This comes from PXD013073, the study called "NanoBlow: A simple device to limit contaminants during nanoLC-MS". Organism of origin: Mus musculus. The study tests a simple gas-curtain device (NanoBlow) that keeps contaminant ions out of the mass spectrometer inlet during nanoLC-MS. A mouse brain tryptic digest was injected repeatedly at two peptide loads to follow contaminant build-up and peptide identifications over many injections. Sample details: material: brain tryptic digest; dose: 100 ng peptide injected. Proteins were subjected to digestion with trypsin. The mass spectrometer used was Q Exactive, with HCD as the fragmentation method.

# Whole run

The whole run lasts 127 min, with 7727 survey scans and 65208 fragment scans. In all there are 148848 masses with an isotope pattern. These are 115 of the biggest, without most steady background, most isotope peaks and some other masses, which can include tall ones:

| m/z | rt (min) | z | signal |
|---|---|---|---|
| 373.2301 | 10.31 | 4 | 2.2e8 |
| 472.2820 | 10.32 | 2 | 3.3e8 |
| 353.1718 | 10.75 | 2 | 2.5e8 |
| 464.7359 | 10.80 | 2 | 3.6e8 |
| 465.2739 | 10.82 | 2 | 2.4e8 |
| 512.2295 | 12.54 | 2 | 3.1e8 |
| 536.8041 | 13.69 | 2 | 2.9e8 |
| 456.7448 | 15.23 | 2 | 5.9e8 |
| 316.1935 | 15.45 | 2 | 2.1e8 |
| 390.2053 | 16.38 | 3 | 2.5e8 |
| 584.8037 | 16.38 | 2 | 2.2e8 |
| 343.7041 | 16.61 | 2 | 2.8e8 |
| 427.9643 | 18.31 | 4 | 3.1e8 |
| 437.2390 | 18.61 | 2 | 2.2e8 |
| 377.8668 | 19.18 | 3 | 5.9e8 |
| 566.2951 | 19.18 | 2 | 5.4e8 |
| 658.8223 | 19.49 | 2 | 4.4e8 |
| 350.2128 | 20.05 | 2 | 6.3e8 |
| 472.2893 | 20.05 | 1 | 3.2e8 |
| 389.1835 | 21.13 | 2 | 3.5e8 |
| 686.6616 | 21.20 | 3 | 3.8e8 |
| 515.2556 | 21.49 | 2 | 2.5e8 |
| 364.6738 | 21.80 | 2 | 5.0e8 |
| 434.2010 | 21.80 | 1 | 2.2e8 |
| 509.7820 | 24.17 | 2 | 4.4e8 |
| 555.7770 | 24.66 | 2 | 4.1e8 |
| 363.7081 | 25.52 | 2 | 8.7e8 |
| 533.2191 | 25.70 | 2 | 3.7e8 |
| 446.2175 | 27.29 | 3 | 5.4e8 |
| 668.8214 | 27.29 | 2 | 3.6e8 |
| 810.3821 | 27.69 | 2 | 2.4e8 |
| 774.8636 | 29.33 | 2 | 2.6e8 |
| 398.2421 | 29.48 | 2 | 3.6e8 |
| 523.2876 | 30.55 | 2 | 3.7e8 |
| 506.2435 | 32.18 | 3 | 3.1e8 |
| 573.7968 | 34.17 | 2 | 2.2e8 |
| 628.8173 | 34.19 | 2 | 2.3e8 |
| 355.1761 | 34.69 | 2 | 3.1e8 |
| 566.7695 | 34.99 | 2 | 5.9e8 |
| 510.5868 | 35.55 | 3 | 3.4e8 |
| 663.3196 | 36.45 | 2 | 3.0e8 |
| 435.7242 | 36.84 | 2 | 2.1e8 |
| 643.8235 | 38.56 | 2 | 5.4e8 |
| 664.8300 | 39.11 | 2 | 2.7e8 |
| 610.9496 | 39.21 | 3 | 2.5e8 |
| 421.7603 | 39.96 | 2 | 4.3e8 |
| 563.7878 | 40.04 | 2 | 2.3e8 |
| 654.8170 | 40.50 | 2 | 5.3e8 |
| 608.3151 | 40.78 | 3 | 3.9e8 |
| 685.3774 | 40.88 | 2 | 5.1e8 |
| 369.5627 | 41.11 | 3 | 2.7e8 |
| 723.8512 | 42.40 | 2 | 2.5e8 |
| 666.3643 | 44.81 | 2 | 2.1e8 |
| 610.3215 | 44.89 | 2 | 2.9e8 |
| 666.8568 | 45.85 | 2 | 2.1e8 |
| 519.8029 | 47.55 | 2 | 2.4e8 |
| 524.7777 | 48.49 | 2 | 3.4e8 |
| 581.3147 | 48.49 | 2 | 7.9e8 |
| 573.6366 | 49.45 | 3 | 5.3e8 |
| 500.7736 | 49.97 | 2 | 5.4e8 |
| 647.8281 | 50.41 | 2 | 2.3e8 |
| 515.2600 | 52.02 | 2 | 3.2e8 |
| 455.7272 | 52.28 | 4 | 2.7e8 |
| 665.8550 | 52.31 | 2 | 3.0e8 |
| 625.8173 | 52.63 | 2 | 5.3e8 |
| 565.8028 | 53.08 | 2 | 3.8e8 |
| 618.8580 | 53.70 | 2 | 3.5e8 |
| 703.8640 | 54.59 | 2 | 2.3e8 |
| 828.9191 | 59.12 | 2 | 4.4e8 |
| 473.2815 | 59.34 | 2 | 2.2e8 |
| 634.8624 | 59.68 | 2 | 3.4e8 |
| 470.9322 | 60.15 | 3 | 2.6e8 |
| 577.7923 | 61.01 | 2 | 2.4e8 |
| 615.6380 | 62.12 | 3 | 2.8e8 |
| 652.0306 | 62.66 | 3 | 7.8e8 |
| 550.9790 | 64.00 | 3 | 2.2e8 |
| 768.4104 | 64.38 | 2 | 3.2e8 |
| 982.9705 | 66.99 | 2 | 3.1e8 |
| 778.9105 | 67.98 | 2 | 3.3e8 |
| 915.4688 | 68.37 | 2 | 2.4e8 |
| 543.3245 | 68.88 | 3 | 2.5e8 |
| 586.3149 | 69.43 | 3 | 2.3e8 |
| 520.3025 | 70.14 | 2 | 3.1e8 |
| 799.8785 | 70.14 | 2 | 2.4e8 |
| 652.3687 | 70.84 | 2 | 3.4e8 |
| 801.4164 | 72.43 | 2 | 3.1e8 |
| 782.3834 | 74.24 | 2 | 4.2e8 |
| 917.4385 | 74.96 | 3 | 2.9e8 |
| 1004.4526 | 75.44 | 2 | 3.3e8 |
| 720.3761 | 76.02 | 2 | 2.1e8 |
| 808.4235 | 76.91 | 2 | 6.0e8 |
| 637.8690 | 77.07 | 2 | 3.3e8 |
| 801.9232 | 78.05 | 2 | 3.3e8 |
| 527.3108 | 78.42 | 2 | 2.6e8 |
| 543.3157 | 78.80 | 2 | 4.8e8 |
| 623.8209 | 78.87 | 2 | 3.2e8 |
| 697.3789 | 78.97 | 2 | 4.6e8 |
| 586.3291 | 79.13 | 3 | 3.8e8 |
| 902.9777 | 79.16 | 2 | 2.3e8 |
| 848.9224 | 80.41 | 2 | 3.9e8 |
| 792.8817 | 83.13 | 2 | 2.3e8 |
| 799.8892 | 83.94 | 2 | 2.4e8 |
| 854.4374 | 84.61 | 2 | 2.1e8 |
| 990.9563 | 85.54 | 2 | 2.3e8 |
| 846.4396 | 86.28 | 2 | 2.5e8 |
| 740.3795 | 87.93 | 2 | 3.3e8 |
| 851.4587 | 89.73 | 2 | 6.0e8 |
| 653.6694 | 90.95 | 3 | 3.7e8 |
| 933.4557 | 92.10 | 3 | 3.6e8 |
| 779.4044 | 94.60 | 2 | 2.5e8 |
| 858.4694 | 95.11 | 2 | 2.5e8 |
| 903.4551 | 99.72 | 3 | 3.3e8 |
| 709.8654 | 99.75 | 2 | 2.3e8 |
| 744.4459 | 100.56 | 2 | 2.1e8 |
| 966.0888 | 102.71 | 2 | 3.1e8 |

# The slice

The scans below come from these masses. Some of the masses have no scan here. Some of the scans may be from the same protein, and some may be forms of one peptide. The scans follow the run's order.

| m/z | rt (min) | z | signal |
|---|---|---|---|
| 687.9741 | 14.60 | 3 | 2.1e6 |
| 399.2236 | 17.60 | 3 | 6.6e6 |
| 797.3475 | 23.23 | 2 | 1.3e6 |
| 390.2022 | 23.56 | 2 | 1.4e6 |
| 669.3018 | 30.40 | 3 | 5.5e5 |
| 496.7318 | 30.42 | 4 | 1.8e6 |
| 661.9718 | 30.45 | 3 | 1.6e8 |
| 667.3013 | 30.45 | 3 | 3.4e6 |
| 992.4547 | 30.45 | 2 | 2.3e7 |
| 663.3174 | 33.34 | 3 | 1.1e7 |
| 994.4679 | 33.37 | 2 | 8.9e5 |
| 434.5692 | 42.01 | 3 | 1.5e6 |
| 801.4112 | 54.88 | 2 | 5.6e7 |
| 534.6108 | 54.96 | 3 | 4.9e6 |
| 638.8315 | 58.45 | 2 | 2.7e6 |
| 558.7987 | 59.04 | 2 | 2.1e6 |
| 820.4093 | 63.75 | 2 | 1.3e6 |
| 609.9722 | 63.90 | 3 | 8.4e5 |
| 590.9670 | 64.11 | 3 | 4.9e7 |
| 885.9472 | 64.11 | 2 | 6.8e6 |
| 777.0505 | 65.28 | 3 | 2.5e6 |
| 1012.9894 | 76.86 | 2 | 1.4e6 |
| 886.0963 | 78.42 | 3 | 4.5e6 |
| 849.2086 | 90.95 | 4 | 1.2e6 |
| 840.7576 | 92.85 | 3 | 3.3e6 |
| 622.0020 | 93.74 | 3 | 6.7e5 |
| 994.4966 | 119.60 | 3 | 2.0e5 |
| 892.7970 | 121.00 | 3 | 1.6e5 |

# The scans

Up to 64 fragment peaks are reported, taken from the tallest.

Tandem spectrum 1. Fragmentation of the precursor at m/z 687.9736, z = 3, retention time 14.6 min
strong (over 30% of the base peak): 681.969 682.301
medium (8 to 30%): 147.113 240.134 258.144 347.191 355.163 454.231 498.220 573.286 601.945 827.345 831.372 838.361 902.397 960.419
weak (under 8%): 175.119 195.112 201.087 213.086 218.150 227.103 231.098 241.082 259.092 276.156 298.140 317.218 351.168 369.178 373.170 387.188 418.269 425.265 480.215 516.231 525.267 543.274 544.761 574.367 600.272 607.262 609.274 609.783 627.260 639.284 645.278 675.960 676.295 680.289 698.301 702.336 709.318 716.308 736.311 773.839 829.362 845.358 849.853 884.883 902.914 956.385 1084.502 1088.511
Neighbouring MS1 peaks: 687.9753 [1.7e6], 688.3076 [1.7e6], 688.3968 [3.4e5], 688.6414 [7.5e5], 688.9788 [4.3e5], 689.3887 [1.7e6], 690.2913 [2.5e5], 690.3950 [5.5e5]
Explained peaks: [(147.113, "y1"), (201.087, "EA internal"), (227.103, "EP internal"), (231.098, "a2"), (241.082, "b2-H2O"), (258.144, "y2-H2O"), (259.092, "b2"), (276.156, "y2"), (298.140, "PEA internal"), (347.191, "y3"), (369.178, "b3-H2O"), (387.188, "b3"), (498.220, "b4-H2O"), (516.231, "b4"), (544.761, "y9²⁺"), (573.286, "y5"), (600.272, "y10-H2O²⁺"), (601.945, "y15³⁺"), (607.262, "b10-H2O²⁺"), (609.274, "y10²⁺"), (627.260, "b5-H2O"), (645.278, "b5"), (681.969, "prec-H2O³⁺"), (682.301, "prec-NH3³⁺"), (698.301, "b6-H2O"), (702.336, "y6"), (709.318, "y12²⁺"), (716.308, "b6"), (736.311, "b12-H2O²⁺"), (773.839, "y13²⁺"), (827.345, "b7-H2O"), (829.362, "y14-H2O²⁺"), (831.372, "y7"), (838.361, "y14²⁺"), (845.358, "b7"), (849.853, "b14-NH3²⁺"), (884.883, "b15-H2O²⁺"), (902.397, "y15²⁺"), (956.385, "b8-H2O"), (960.419, "y8"), (1088.511, "y9")]
Best hit: EEKEEAEEKEEEPEAEK
Conf.: confident, 99%
Next best: none
From: Neurofilament medium polypeptide (Nefm, P08553)

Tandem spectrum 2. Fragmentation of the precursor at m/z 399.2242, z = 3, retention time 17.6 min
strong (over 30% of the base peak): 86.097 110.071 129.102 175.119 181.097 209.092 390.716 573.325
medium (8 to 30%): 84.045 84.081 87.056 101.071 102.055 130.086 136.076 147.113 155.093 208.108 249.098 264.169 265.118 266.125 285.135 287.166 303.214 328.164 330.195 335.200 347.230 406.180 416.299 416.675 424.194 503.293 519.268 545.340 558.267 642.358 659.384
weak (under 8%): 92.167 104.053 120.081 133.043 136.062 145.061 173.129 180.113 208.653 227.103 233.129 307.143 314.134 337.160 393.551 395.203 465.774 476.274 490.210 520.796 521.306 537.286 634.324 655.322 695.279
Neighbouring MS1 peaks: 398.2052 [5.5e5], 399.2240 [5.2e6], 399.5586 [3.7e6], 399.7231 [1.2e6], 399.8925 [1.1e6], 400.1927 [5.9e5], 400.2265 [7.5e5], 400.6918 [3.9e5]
Explained peaks: [(84.045, "immonium E-H2O"), (84.081, "immonium K-NH3"), (86.097, "immonium L/I"), (87.056, "immonium N"), (101.071, "immonium Q"), (102.055, "immonium E"), (110.071, "immonium H"), (175.119, "y1"), (208.653, "y3²⁺"), (249.098, "b2-NH3"), (264.169, "y4-H2O²⁺"), (266.125, "b2"), (303.214, "y2"), (330.195, "y5²⁺"), (337.160, "b3"), (393.551, "prec-NH3³⁺"), (406.180, "b4-H2O"), (416.299, "y3"), (424.194, "b4"), (465.774, "y8²⁺"), (519.268, "b5-H2O"), (520.796, "y9-H2O²⁺"), (545.340, "y4"), (642.358, "y5-NH3"), (659.384, "y5")]
Best hit: HQASINELKR
Conf.: confident, 99%
Next best: none
From: Band 4.1-like protein 1 (Epb41l1, Q9Z2H5)

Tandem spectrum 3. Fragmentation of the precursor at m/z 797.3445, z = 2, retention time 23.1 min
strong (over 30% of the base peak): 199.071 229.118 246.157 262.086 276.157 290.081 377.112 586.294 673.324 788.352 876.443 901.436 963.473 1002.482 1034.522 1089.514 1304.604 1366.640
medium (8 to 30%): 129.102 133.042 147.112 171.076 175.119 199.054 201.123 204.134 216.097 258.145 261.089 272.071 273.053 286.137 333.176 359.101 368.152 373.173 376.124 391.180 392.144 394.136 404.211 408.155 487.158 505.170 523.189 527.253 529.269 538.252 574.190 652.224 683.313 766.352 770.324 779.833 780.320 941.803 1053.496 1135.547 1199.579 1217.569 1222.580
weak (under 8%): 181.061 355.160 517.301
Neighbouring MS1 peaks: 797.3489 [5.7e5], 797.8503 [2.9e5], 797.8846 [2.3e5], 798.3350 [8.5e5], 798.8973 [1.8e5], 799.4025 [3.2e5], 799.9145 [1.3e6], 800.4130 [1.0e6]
Explained peaks: [(133.042, "a1"), (175.119, "y1"), (201.123, "LD-CO internal"), (216.097, "SQ internal"), (229.118, "LD internal"), (246.157, "y2"), (262.086, "a2"), (272.071, "b2-H2O"), (290.081, "b2"), (355.160, "PGEA internal"), (359.101, "b3-H2O"), (373.173, "LDSG internal"), (377.112, "b3"), (487.158, "b4-H2O"), (505.170, "b4"), (529.269, "y5"), (574.190, "b5-H2O"), (586.294, "y6"), (673.324, "y7"), (788.352, "y8"), (901.436, "y9"), (1002.482, "y10"), (1089.514, "y11"), (1217.569, "y12"), (1304.604, "y13")]
Best hit: C[Carbamidomethyl]ESQSTLDSGPGEAR
Conf.: confident, 99%
Next best: none
From: Neuronal pentraxin-1 (Nptx1, Q62443)

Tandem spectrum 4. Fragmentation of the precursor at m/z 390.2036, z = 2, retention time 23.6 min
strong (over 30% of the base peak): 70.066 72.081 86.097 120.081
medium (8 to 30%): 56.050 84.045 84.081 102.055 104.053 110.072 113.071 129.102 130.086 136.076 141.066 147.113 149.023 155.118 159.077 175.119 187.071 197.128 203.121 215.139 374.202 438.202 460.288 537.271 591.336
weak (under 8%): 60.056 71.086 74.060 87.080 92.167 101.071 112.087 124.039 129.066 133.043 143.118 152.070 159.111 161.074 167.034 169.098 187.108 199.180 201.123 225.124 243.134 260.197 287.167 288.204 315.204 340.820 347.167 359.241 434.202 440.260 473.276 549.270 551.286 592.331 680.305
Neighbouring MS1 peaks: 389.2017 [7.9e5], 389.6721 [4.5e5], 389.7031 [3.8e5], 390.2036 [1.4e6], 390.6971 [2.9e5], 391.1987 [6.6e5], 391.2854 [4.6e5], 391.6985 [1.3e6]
Explained peaks: [(72.081, "immonium V"), (84.045, "immonium E-H2O"), (84.081, "immonium K-NH3"), (86.097, "immonium L/I"), (102.055, "a1"), (104.053, "immonium M"), (129.102, "y1-H2O"), (130.086, "y1-NH3"), (147.113, "y1"), (215.139, "a2"), (225.124, "b2-H2O"), (243.134, "b2"), (374.202, "y4-CH4SO"), (438.202, "y4"), (473.276, "y5-CH4SO"), (537.271, "y5")]
Best hit: EIVSGM[Oxidation]K
Conf.: probable, 95%
Next best: none
From: Rho GDP-dissociation inhibitor 1 (Arhgdia, Q99PT1)

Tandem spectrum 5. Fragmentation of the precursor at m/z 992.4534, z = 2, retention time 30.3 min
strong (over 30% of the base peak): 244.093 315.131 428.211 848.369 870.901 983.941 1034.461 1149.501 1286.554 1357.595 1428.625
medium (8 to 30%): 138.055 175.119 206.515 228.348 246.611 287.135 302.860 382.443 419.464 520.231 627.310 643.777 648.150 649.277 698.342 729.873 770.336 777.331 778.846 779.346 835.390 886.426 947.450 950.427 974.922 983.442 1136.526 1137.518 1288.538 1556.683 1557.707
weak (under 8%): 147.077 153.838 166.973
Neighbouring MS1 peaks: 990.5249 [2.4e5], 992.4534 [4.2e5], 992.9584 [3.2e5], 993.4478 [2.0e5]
Explained peaks: [(175.119, "y1"), (244.093, "b2"), (287.135, "a3"), (315.131, "b3"), (428.211, "b4"), (520.231, "y4"), (627.310, "b6"), (643.777, "y11²⁺"), (649.277, "y5"), (698.342, "b7"), (770.336, "y14-NH3²⁺"), (777.331, "y6"), (778.846, "y14²⁺"), (779.346, "y14²⁺ 13C"), (848.369, "y7"), (870.901, "y16²⁺"), (947.450, "y8"), (950.427, "b9"), (983.442, "prec-H2O²⁺"), (983.941, "prec-NH3²⁺"), (1034.461, "y9"), (1136.526, "b11"), (1149.501, "y10"), (1286.554, "y11"), (1357.595, "y12"), (1428.625, "y13"), (1556.683, "y14")]
Best hit: NEAIQAAHDSVAQEGQC[Carbamidomethyl]R
Conf.: confident, 99%
Next best: none
From: Ubiquitin carboxyl-terminal hydrolase isozyme L1 (Uchl1, Q9R0P9)

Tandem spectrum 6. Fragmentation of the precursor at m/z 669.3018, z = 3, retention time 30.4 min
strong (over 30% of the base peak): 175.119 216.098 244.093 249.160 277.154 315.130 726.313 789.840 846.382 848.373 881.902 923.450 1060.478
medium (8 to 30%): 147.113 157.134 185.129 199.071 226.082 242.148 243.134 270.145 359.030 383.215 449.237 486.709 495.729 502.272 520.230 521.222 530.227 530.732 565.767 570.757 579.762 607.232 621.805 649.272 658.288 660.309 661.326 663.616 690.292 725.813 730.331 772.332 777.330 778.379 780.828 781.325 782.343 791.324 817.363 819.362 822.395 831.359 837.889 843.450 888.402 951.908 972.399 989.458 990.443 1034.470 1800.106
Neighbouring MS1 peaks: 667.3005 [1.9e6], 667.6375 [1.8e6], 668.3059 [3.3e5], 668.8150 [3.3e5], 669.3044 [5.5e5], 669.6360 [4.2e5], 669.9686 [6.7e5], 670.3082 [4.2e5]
Relative to scan 5, this peptide measures about 21.99 Da heavier. Shared peaks include that scan's b2, b3, y1, y4, y5, y6, y7 and y9. Moved by the same mass, divided by the ion's charge: scan 5's y14²⁺ to 789.840, y16²⁺ to 881.902.
Explained peaks: [(157.134, "AI-CO internal"), (175.119, "y1"), (185.129, "AI internal"), (216.098, "a2"), (226.082, "b2-H2O"), (242.148, "IQ internal"), (244.093, "b2"), (315.130, "b3"), (486.709, "b9²⁺"), (520.230, "y4"), (521.222, "b10-H2O²⁺"), (530.227, "b10²⁺"), (570.757, "b11-H2O²⁺"), (579.762, "b11²⁺"), (649.272, "y5"), (663.616, "prec-NH3³⁺"), (690.292, "y12²⁺"), (725.813, "y13²⁺"), (726.313, "y13²⁺ 13C"), (777.330, "y6"), (780.828, "y14-H2O²⁺"), (781.325, "y14-NH3²⁺"), (789.840, "y14²⁺"), (846.382, "y15²⁺"), (848.373, "y7"), (881.902, "y16²⁺"), (1034.470, "y9")]
Best hit: NEAIQAAHDSVAQEGQC[Carbamidomethyl]R, carrying a sodium ion in place of a proton (+21.982 Da) at an undetermined site
Conf.: probable, 90%
Next best: none
From: Ubiquitin carboxyl-terminal hydrolase isozyme L1 (Uchl1, Q9R0P9)

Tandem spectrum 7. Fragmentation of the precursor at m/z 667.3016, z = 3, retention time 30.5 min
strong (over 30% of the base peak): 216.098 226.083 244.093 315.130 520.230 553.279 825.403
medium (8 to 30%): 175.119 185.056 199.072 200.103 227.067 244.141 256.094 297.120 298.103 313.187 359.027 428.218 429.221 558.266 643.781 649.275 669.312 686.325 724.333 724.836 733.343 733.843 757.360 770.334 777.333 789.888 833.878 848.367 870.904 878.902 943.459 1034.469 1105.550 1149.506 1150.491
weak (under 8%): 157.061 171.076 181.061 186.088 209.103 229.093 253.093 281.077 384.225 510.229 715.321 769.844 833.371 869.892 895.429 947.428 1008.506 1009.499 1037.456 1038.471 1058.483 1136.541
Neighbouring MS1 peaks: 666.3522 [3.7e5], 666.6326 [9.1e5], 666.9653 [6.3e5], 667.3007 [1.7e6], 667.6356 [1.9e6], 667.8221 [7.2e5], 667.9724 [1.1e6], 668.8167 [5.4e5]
Explained peaks: [(175.119, "y1"), (186.088, "GQ internal"), (200.103, "QA internal"), (216.098, "a2"), (226.083, "b2-H2O"), (227.067, "b2-NH3"), (244.093, "b2"), (297.120, "b3-H2O"), (298.103, "b3-NH3"), (313.187, "AIQ internal"), (315.130, "b3"), (384.225, "AIQA internal"), (428.218, "b4"), (520.230, "y4"), (649.275, "y5"), (777.333, "y6"), (833.371, "b16²⁺"), (833.878, "b16²⁺ 13C"), (848.367, "y7"), (869.892, "y16-H2O²⁺"), (878.902, "y16²⁺"), (947.428, "y8"), (1034.469, "y9"), (1149.506, "y10")]
Best hit: NEAIQAAH[Oxidation]DSVAQEGQC[Carbamidomethyl]R
Conf.: unlikely, 35%
Next best: none
From: Ubiquitin carboxyl-terminal hydrolase isozyme L1 (Uchl1, Q9R0P9), if the peptide is right

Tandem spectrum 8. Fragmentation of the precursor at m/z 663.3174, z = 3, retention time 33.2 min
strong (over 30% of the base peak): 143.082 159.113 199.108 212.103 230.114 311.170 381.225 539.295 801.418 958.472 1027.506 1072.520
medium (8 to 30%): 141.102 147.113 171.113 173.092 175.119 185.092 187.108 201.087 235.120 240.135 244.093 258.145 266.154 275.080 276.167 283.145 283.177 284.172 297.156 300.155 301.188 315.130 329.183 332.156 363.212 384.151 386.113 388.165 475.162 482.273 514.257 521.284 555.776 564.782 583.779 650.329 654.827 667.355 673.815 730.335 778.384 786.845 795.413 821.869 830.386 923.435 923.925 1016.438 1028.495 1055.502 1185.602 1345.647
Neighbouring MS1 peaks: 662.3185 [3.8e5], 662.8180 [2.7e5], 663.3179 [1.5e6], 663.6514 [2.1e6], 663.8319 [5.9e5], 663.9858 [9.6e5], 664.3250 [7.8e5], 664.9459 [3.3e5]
Explained peaks: [(143.082, "b2"), (147.113, "y1"), (159.113, "SV-CO internal"), (171.113, "VA internal"), (173.092, "AE-CO internal"), (187.108, "SV internal"), (199.108, "TP internal"), (201.087, "AE internal"), (212.103, "b3-H2O"), (230.114, "b3"), (235.120, "PH internal"), (240.135, "ASV-H2O internal"), (244.093, "EN internal"), (258.145, "ASV internal"), (275.080, "NC[Carbamidomethyl] internal"), (284.172, "y2"), (300.155, "VAE internal"), (301.188, "a4"), (311.170, "b4-H2O"), (315.130, "AEN internal"), (329.183, "b4"), (363.212, "y3-H2O"), (381.225, "y3"), (388.165, "NC[Carbamidomethyl]I internal"), (475.162, "AENC[Carbamidomethyl] internal"), (482.273, "y4"), (521.284, "y5-H2O"), (539.295, "y5"), (650.329, "y6-NH3"), (667.355, "y6"), (778.384, "y7-NH3"), (795.413, "y7"), (821.869, "y14-NH3²⁺"), (830.386, "y14²⁺"), (923.435, "y16²⁺"), (958.472, "y8"), (1055.502, "y9-NH3"), (1072.520, "y9"), (1185.602, "y10")]
Best hit: AASVAENC[Carbamidomethyl]INYQQGTPHK
Conf.: confident, 99%
Next best: none
From: Latexin (Lxn, P70202)

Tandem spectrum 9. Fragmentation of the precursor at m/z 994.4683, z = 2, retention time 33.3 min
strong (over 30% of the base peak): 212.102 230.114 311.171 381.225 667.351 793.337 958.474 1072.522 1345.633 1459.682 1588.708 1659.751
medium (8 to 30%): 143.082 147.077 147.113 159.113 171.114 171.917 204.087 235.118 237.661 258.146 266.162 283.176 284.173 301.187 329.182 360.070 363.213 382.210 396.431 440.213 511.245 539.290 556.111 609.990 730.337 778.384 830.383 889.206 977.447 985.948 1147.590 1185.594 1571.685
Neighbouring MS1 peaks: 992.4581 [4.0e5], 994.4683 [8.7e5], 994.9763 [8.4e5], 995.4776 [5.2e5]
The same neutral mass as scan 8, at another charge and at about the same time. Shared peaks include that scan's y2, y3, y5, y6, y8, y9, y10 and y14²⁺.
Explained peaks: [(143.082, "b2"), (147.113, "y1"), (171.114, "VA internal"), (212.102, "b3-H2O"), (230.114, "b3"), (235.118, "PH internal"), (258.146, "ASV internal"), (266.162, "y2-H2O"), (284.173, "y2"), (301.187, "a4"), (311.171, "b4-H2O"), (329.182, "b4"), (363.213, "y3-H2O"), (381.225, "y3"), (382.210, "b5-H2O"), (511.245, "b6-H2O"), (539.290, "y5"), (667.351, "y6"), (730.337, "y12²⁺"), (778.384, "y7-NH3"), (830.383, "y14²⁺"), (958.474, "y8"), (985.948, "prec-NH3²⁺"), (1072.522, "y9"), (1185.594, "y10"), (1345.633, "y11"), (1459.682, "y12"), (1571.685, "y13-NH3"), (1588.708, "y13"), (1659.751, "y14")]
Best hit: AASVAENC[Carbamidomethyl]INYQQGTPHK
Conf.: confident, 99%
Next best: none
From: Latexin (Lxn, P70202)

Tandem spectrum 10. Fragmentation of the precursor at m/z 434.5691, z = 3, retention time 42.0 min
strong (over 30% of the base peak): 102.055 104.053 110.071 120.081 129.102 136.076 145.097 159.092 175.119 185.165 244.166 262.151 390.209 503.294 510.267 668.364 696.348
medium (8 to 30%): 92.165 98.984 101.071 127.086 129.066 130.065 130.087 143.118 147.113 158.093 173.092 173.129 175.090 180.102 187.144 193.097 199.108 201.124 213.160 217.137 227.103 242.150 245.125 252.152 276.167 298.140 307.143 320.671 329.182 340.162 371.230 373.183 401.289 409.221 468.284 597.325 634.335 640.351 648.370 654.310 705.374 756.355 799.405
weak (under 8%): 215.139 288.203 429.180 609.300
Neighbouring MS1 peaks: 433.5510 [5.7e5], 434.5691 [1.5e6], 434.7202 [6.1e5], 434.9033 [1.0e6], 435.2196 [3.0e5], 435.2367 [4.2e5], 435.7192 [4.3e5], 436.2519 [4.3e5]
Explained peaks: [(101.071, "immonium Q"), (102.055, "immonium E"), (104.053, "immonium M"), (158.093, "y1-NH3"), (175.119, "y1"), (245.125, "y2-NH3"), (252.152, "y4²⁺"), (262.151, "y2"), (298.140, "PEA internal"), (329.182, "LQS internal"), (371.230, "b3"), (373.183, "y3-NH3"), (390.209, "y3"), (429.180, "PEAM internal"), (468.284, "b4"), (503.294, "y4"), (597.325, "b5"), (634.335, "y5"), (668.364, "b6"), (705.374, "y6"), (799.405, "b7")]
Best hit: KIEPEAMLQSR
Conf.: confident, 99%
Next best: none
From: Band 4.1-like protein 1 (Epb41l1, Q9Z2H5)

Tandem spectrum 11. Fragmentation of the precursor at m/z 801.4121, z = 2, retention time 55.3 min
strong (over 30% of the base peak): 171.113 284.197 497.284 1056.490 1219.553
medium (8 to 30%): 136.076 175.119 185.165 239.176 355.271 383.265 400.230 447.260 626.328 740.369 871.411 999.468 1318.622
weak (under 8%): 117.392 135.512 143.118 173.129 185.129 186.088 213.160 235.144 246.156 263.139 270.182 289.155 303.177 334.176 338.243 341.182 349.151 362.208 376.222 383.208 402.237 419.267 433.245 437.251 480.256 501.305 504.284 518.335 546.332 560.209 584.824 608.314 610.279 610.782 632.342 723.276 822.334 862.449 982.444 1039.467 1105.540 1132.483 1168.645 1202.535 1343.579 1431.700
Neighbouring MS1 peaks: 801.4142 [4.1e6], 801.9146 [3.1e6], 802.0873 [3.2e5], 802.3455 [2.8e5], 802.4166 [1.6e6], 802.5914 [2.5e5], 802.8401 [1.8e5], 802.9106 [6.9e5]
Explained peaks: [(136.076, "immonium Y"), (143.118, "a2"), (171.113, "b2"), (175.119, "y1"), (185.129, "AL internal"), (185.165, "LV-CO internal"), (186.088, "GQ internal"), (213.160, "LV internal"), (235.144, "VY-CO internal"), (246.156, "y2"), (263.139, "VY internal"), (284.197, "b3"), (303.177, "y3"), (349.151, "YGQ internal"), (355.271, "a4"), (376.222, "LVY internal"), (383.208, "y4-NH3"), (383.265, "b4"), (400.230, "y4"), (433.245, "LVYG internal"), (447.260, "ALVY internal"), (480.256, "y5-NH3"), (497.284, "y5"), (518.335, "a5"), (546.332, "b5"), (608.314, "y6-H2O"), (610.279, "y11²⁺"), (610.782, "y11²⁺ 13C"), (626.328, "y6"), (740.369, "y7"), (862.449, "b8"), (871.411, "y8"), (982.444, "y9-NH3"), (999.468, "y9"), (1039.467, "y10-NH3"), (1056.490, "y10"), (1105.540, "b10"), (1202.535, "y11-NH3"), (1219.553, "y11"), (1318.622, "y12"), (1431.700, "y13")]
Best hit: VALVYGQMNEPPGAR
Conf.: confident, 99%
Next best: none
From: ATP synthase F(1) complex catalytic subunit beta, mitochondrial (Atp5f1b, P56480)

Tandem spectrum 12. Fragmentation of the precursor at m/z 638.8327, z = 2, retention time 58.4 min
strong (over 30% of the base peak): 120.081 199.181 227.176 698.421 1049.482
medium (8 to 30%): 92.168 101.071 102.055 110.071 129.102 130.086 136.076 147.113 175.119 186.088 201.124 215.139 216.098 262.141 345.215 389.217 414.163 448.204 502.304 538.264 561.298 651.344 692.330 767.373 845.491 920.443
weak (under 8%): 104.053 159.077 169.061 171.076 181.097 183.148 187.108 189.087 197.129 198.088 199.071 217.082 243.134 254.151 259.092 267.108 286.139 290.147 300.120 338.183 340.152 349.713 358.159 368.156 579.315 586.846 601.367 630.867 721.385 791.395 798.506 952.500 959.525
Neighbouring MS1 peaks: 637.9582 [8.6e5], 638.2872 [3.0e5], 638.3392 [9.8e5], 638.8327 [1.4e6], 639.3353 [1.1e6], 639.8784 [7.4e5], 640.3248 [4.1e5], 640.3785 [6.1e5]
Explained peaks: [(102.055, "a1"), (120.081, "immonium F"), (175.119, "y1"), (189.087, "a2"), (199.071, "b2-H2O"), (217.082, "b2"), (290.147, "y2"), (300.120, "b3-H2O"), (349.713, "y6²⁺"), (389.217, "y3"), (414.163, "b4-H2O"), (502.304, "y4"), (601.367, "y5"), (698.421, "y6"), (845.491, "y7"), (959.525, "y8")]
Best hit: ESTNFPVIVDR
Conf.: confident, 99%
Next best: none
From: UMP-CMP kinase 2, mitochondrial (Cmpk2, Q3U5Q7)
Likely co-fragmented peptide: LIEEVMIGEDK (2+), giving y1 147.113, b2 227.176, y2 262.141, y4 448.204, y6 692.330, y7 791.395, y8 920.443, y9 1049.482

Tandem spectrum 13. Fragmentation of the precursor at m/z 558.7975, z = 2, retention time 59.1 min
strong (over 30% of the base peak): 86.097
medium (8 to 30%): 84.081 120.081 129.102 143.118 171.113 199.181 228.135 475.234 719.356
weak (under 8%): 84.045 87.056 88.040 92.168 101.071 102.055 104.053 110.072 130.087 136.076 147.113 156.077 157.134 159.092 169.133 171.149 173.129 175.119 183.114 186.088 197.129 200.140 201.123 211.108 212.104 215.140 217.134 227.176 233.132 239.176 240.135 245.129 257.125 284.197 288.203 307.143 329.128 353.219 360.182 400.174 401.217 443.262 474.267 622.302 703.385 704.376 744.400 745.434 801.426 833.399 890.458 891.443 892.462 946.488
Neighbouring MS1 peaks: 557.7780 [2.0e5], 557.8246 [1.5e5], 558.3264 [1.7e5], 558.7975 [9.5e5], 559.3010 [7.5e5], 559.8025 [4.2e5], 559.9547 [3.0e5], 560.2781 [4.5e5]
Explained peaks: [(84.081, "immonium K-NH3"), (86.097, "immonium L/I"), (87.056, "immonium N"), (120.081, "immonium F"), (129.102, "y1-H2O"), (130.087, "y1-NH3"), (143.118, "a2"), (147.113, "y1"), (171.113, "b2"), (199.181, "II-CO internal"), (200.140, "IN-CO internal"), (212.104, "NP internal"), (217.134, "PF-CO internal"), (227.176, "II internal"), (228.135, "IN internal"), (245.129, "PF internal"), (284.197, "b3"), (307.143, "y2"), (329.128, "PAC[Carbamidomethyl] internal"), (360.182, "y6²⁺"), (475.234, "y4"), (622.302, "y5"), (719.356, "y6"), (833.399, "y7"), (946.488, "y8")]
Best hit: GIINPFPAC[Carbamidomethyl]K
Conf.: confident, 99%
Next best: none
From: Kinesin-like protein KIF21A (Kif21a, Q9QXL2)

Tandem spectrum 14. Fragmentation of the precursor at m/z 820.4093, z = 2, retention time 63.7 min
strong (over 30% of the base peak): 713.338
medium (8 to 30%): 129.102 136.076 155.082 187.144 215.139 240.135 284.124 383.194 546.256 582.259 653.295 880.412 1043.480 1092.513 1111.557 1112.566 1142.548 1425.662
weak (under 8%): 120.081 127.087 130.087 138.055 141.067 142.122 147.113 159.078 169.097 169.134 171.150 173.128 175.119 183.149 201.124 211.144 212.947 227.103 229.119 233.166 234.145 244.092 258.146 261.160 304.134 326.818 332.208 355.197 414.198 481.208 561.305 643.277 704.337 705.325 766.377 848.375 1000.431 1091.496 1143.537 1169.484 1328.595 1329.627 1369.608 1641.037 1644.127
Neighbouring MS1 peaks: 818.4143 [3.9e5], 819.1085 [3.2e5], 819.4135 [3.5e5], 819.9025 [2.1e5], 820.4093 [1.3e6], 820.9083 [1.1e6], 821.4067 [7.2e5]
Explained peaks: [(127.087, "PG-CO internal"), (129.102, "y1-H2O"), (130.087, "y1-NH3"), (136.076, "immonium Y"), (147.113, "y1"), (155.082, "PG internal"), (187.144, "a2"), (201.124, "EV-CO internal"), (215.139, "b2"), (229.119, "EV internal"), (234.145, "y2"), (284.124, "PGE internal"), (383.194, "PGEV internal"), (481.208, "y4"), (546.256, "PGEVY internal"), (582.259, "y5"), (653.295, "y6"), (704.337, "y13-H2O²⁺"), (713.338, "y13²⁺"), (766.377, "y7"), (880.412, "y8"), (1043.480, "y9"), (1142.548, "y10"), (1328.595, "y12"), (1425.662, "y13")]
Best hit: LTPGEVYNLATC[Carbamidomethyl]SSK
Conf.: confident, 99%
Next best: none
From: Neuronal pentraxin-1 (Nptx1, Q62443)

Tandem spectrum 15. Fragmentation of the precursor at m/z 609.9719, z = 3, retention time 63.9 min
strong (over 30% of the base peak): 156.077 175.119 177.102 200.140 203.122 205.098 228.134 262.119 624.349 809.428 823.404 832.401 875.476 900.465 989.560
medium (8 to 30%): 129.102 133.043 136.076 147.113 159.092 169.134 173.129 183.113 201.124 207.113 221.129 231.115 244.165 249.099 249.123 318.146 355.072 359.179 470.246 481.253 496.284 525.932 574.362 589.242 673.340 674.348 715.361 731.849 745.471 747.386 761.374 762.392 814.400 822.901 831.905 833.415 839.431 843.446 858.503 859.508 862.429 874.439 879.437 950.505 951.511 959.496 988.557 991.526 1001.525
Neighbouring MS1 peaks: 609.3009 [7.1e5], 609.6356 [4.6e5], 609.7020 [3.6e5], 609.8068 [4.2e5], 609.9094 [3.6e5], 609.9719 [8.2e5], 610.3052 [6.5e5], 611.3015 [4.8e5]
Explained peaks: [(136.076, "immonium Y"), (175.119, "y1"), (207.113, "a2"), (318.146, "b3-H2O"), (470.246, "y3"), (673.340, "y12²⁺"), (831.905, "y15-H2O²⁺"), (832.401, "y15-NH3²⁺"), (843.446, "y6"), (900.465, "y7"), (1001.525, "y8")]
Best hit: FSTFSGSITGPLYTH[Carbamidomethyl]R
Conf.: possible, 40%
Next best: none
From: Neurofilament medium polypeptide (Nefm, P08553), if the peptide is right

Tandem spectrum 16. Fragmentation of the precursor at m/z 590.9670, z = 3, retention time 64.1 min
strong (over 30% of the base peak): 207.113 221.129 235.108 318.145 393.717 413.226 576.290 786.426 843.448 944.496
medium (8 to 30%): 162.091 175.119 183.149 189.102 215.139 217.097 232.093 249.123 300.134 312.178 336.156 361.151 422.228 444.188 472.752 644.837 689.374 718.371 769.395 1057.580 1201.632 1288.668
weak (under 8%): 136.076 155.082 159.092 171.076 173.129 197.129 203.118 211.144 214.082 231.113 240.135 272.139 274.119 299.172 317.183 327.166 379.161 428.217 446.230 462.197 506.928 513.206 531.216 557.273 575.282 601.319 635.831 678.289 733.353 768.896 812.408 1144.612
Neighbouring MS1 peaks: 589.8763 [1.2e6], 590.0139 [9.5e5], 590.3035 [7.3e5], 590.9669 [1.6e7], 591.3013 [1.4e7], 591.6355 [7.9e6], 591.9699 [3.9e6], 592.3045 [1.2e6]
Explained peaks: [(136.076, "immonium Y"), (155.082, "GP internal"), (175.119, "y1"), (183.149, "PL-CO internal"), (197.129, "IT-H2O internal"), (211.144, "PL internal"), (214.082, "SGS-H2O internal"), (215.139, "IT internal"), (217.097, "b2-H2O"), (221.129, "TF-CO internal"), (231.113, "TF-H2O internal"), (232.093, "SGS internal"), (235.108, "b2"), (249.123, "TF internal"), (312.178, "y2"), (318.145, "b3-H2O"), (336.156, "b3"), (379.161, "FSGS internal"), (393.717, "y6²⁺"), (413.226, "y3"), (422.228, "y7²⁺"), (472.752, "y8²⁺"), (576.290, "y4"), (601.319, "y11²⁺"), (635.831, "y12-H2O²⁺"), (644.837, "y12²⁺"), (689.374, "y5"), (718.371, "y13²⁺"), (768.896, "y14²⁺"), (769.395, "y6-NH3"), (786.426, "y6"), (812.408, "y15²⁺"), (843.448, "y7"), (944.496, "y8"), (1057.580, "y9"), (1144.612, "y10"), (1201.632, "y11"), (1288.668, "y12")]
Best hit: FSTFSGSITGPLYTHR
Conf.: confident, 99%
Next best: none
From: Neurofilament medium polypeptide (Nefm, P08553)

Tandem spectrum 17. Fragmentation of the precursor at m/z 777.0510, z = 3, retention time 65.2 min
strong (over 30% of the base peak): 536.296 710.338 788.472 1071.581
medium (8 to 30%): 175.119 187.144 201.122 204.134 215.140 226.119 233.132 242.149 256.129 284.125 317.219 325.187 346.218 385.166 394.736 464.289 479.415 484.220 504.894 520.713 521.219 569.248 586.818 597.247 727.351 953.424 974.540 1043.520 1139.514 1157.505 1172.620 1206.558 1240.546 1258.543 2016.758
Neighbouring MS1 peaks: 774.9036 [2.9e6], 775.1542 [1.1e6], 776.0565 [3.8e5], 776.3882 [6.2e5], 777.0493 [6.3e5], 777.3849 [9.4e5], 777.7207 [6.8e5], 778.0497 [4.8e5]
Explained peaks: [(201.122, "VT internal"), (204.134, "y2"), (215.140, "a2"), (226.119, "PQ internal"), (256.129, "TPG internal"), (284.125, "PGE internal"), (317.219, "y3"), (325.187, "PQV internal"), (394.736, "y7²⁺"), (464.289, "y4"), (520.713, "b9-H2O²⁺"), (536.296, "y10²⁺"), (569.248, "a5"), (586.818, "y11²⁺"), (597.247, "b5"), (710.338, "b6"), (788.472, "y7"), (974.540, "y9"), (1071.581, "y10"), (1139.514, "b10-H2O"), (1157.505, "b10"), (1172.620, "y11"), (1240.546, "b11-H2O"), (1258.543, "b11")]
Best hit: IEGC[Carbamidomethyl]HIC[Carbamidomethyl]TSVTPGEPQVFLGK
Conf.: probable, 90%
Next best: none
From: Kinesin-like protein KIF21A (Kif21a, Q9QXL2)

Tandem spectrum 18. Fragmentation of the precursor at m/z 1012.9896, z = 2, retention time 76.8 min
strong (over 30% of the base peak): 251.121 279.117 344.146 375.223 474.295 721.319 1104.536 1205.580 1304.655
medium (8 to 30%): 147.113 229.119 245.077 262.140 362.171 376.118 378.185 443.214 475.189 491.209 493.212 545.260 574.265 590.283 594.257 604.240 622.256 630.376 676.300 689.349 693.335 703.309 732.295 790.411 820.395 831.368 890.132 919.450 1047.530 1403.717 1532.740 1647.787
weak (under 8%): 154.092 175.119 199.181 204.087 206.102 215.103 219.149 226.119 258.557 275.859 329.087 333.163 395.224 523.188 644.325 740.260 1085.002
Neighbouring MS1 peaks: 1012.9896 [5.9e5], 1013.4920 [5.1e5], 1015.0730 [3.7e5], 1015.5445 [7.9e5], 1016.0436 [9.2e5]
Explained peaks: [(147.113, "y1"), (215.103, "VD internal"), (229.119, "EV internal"), (245.077, "DE internal"), (251.121, "a2"), (262.140, "y2"), (279.117, "b2"), (344.146, "VDE internal"), (362.171, "FVD internal"), (375.223, "y3"), (378.185, "b3"), (443.214, "VDEV internal"), (474.295, "y4"), (493.212, "b4"), (594.257, "a5"), (604.240, "b5-H2O"), (622.256, "b5"), (630.376, "y6"), (644.325, "y12-NH3²⁺"), (703.309, "b6-H2O"), (721.319, "b6"), (790.411, "y7"), (820.395, "b7"), (919.450, "y8"), (1104.536, "y10"), (1205.580, "y11"), (1304.655, "y12"), (1403.717, "y13"), (1532.740, "y14"), (1647.787, "y15")]
Best hit: MFVDEVVTGQEC[Carbamidomethyl]GVVLDK
Conf.: confident, 99%
Next best: none
From: Alanine--tRNA ligase, cytoplasmic (Aars1, Q8BGQ7)

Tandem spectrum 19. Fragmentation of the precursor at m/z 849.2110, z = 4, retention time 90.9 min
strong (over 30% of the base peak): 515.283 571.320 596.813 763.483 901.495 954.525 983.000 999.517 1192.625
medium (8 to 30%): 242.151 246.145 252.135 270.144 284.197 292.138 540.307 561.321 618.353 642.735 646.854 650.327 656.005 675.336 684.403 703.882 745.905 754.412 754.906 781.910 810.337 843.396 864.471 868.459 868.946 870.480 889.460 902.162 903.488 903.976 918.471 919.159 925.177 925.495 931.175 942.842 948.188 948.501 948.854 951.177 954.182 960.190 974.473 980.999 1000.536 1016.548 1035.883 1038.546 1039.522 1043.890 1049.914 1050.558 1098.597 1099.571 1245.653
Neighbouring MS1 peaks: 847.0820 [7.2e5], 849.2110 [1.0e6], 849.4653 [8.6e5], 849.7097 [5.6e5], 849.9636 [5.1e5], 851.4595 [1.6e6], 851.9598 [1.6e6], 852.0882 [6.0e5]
Explained peaks: [(284.197, "b3"), (540.307, "b5"), (596.813, "y11²⁺"), (901.495, "y8"), (903.488, "y17²⁺"), (918.471, "y25³⁺"), (1038.546, "y9"), (1192.625, "y11")]
Best hit: GLLQQVPNAHKDWVC[Carbamidomethyl]ALGLVPGHPVLLSGC[Carbamidomethyl]R picked at isotope +2
Conf.: possible, 55%
Next best: none
From: Kinesin-like protein KIF21A (Kif21a, Q9QXL2), if the peptide is right

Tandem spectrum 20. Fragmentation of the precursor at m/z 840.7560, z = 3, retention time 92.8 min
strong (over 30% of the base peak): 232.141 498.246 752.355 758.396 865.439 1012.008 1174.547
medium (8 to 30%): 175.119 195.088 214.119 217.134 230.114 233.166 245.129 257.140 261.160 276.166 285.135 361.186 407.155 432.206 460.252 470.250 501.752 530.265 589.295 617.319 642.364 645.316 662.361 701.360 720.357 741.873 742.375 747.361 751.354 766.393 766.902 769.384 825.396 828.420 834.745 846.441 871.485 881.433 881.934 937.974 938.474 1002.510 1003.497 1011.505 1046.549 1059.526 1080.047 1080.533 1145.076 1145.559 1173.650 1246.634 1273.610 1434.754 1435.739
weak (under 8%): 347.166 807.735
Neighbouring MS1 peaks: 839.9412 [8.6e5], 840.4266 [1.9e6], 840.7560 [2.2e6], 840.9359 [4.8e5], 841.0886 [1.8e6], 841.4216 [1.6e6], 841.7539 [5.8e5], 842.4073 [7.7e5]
Explained peaks: [(175.119, "y1"), (195.088, "GH internal"), (214.119, "b2"), (232.141, "y2"), (233.166, "FI-CO internal"), (257.140, "FH-CO internal"), (261.160, "FI internal"), (285.135, "FH internal"), (347.166, "y3"), (361.186, "b3"), (432.206, "FHF internal"), (460.252, "y4"), (470.250, "a4"), (498.246, "b4"), (501.752, "y8²⁺"), (530.265, "y9²⁺"), (589.295, "y5"), (617.319, "a5"), (645.316, "b5"), (720.357, "y18³⁺"), (751.354, "y13²⁺"), (752.355, "y6"), (758.396, "b6"), (769.384, "y19³⁺"), (834.745, "prec-NH3³⁺"), (865.439, "y7"), (871.485, "b7"), (881.433, "y15²⁺"), (881.934, "y15²⁺ 13C"), (937.974, "y16²⁺"), (938.474, "y16²⁺ 13C"), (1002.510, "y8"), (1011.505, "y17²⁺"), (1012.008, "y17²⁺ 13C"), (1059.526, "y9"), (1080.047, "y18²⁺"), (1174.547, "y10"), (1246.634, "b10"), (1273.610, "y11")]
Best hit: VNFHFILFNNVDGHLYELDGR picked at isotope +1
Conf.: probable, 90%
Next best: none
From: Ubiquitin carboxyl-terminal hydrolase isozyme L1 (Uchl1, Q9R0P9)

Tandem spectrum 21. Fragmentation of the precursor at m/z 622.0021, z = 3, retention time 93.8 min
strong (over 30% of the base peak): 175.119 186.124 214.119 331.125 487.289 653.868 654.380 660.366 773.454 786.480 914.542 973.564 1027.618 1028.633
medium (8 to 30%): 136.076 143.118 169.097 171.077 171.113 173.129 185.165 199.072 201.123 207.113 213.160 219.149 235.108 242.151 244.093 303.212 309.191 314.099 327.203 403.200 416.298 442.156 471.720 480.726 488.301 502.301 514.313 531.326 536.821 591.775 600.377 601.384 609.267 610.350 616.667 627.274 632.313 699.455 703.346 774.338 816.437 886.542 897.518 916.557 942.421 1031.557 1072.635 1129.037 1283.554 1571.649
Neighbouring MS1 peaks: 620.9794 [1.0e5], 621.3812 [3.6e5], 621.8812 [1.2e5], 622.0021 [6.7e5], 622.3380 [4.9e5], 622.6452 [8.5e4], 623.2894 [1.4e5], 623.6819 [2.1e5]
Explained peaks: [(175.119, "y1"), (199.072, "b2-NH3"), (303.212, "y2"), (314.099, "b3-NH3"), (331.125, "b3"), (416.298, "y3"), (442.156, "b4-NH3"), (487.289, "y8²⁺"), (531.326, "y4"), (536.821, "y9²⁺"), (610.350, "y10²⁺"), (627.274, "b6-H2O"), (653.868, "y11²⁺"), (660.366, "y5"), (773.454, "y6"), (774.338, "b7-H2O"), (816.437, "y14-NH3²⁺"), (886.542, "y7"), (973.564, "y8"), (1072.635, "y9")]
Best hit: QSDQVSFVSLIEDLKR
Conf.: confident, 99%
Next best: none
From: Kinectin (Ktn1, Q61595)

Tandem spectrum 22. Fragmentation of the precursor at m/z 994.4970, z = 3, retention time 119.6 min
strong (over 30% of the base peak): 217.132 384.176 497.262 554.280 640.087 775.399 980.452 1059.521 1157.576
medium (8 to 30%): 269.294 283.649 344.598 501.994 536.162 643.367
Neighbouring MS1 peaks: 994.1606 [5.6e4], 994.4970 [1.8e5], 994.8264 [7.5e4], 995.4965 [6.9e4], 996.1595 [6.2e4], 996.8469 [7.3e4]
Explained peaks: no ion series assigned
Best hit: not identified

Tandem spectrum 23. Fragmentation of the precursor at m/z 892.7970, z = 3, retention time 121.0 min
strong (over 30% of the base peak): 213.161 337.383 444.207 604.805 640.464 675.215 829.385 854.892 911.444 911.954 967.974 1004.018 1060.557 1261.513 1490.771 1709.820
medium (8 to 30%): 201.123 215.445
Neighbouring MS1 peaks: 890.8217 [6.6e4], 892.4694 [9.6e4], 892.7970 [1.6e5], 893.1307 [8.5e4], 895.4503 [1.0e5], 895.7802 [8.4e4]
Explained peaks: no ion series assigned
Best hit: unidentified

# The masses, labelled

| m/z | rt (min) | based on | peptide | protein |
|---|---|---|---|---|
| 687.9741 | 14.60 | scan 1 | EEKEEAEEKEEEPEAEK | Nefm |
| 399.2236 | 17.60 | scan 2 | HQASINELKR | Epb41l1 |
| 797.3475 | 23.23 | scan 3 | C[Carbamidomethyl]ESQSTLDSGPGEAR | Nptx1 |
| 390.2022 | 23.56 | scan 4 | EIVSGM[Oxidation]K | Arhgdia |
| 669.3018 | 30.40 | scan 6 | NEAIQAAHDSVAQEGQC[Carbamidomethyl]R and a sodium ion in place of a proton (+21.982 Da), position not fixed by the fragments | Uchl1 |
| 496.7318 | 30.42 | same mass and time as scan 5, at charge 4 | NEAIQAAHDSVAQEGQC[Carbamidomethyl]R | Uchl1 |
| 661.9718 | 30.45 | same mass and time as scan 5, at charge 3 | NEAIQAAHDSVAQEGQC[Carbamidomethyl]R | Uchl1 |
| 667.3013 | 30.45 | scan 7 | NEAIQAAH[Oxidation]DSVAQEGQC[Carbamidomethyl]R (only a guess) | Uchl1, if the peptide is right |
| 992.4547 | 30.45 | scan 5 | NEAIQAAHDSVAQEGQC[Carbamidomethyl]R | Uchl1 |
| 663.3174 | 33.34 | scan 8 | AASVAENC[Carbamidomethyl]INYQQGTPHK | Lxn |
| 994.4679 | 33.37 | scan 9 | AASVAENC[Carbamidomethyl]INYQQGTPHK | Lxn |
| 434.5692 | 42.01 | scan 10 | KIEPEAMLQSR | Epb41l1 |
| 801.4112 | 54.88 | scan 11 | VALVYGQMNEPPGAR | Atp5f1b |
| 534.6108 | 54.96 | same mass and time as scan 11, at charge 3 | VALVYGQMNEPPGAR | Atp5f1b |
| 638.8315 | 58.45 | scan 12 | ESTNFPVIVDR | Cmpk2 |
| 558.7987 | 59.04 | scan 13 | GIINPFPAC[Carbamidomethyl]K | Kif21a |
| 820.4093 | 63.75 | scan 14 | LTPGEVYNLATC[Carbamidomethyl]SSK | Nptx1 |
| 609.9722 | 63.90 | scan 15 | FSTFSGSITGPLYTH[Carbamidomethyl]R (only a guess) | Nefm, if the peptide is right |
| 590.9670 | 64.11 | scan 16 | FSTFSGSITGPLYTHR | Nefm |
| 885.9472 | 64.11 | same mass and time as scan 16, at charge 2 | FSTFSGSITGPLYTHR | Nefm |
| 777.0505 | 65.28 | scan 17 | IEGC[Carbamidomethyl]HIC[Carbamidomethyl]TSVTPGEPQVFLGK | Kif21a |
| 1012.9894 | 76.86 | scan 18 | MFVDEVVTGQEC[Carbamidomethyl]GVVLDK | Aars1 |
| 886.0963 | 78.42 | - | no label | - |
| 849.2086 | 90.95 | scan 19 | GLLQQVPNAHKDWVC[Carbamidomethyl]ALGLVPGHPVLLSGC[Carbamidomethyl]R picked at isotope +2 (uncertain) | Kif21a, if the peptide is right |
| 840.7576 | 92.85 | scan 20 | VNFHFILFNNVDGHLYELDGR picked at isotope +1 | Uchl1 |
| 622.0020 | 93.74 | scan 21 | QSDQVSFVSLIEDLKR | Ktn1 |
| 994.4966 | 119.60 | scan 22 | no label | - |
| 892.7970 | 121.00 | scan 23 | no label | - |

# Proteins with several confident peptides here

- Scans 1 and 16: 2 peptides of Neurofilament medium polypeptide (Nefm, P08553). These scans cover residues 410-425 and 485-501 of its 848 residues. Scan 15 may belong here too.
- Scans 2 and 10: 2 peptides of Band 4.1-like protein 1 (Epb41l1, Q9Z2H5). These scans cover residues 507-516 and 709-719 of its 879 residues.
- Scans 3 and 14: 2 peptides of Neuronal pentraxin-1 (Nptx1, Q62443). These scans cover residues 89-103 and 386-400 of its 432 residues.
- Scans 5, 6 and 20: 2 peptides of Ubiquitin carboxyl-terminal hydrolase isozyme L1 (Uchl1, Q9R0P9). These scans cover residues 136-153 and 158-178 of its 223 residues. Scan 7 may belong here too.
- Scans 13 and 17: 2 peptides of Kinesin-like protein KIF21A (Kif21a, Q9QXL2). These scans cover residues 25-45 and 1319-1328 of its 1672 residues. Scan 19 may belong here too.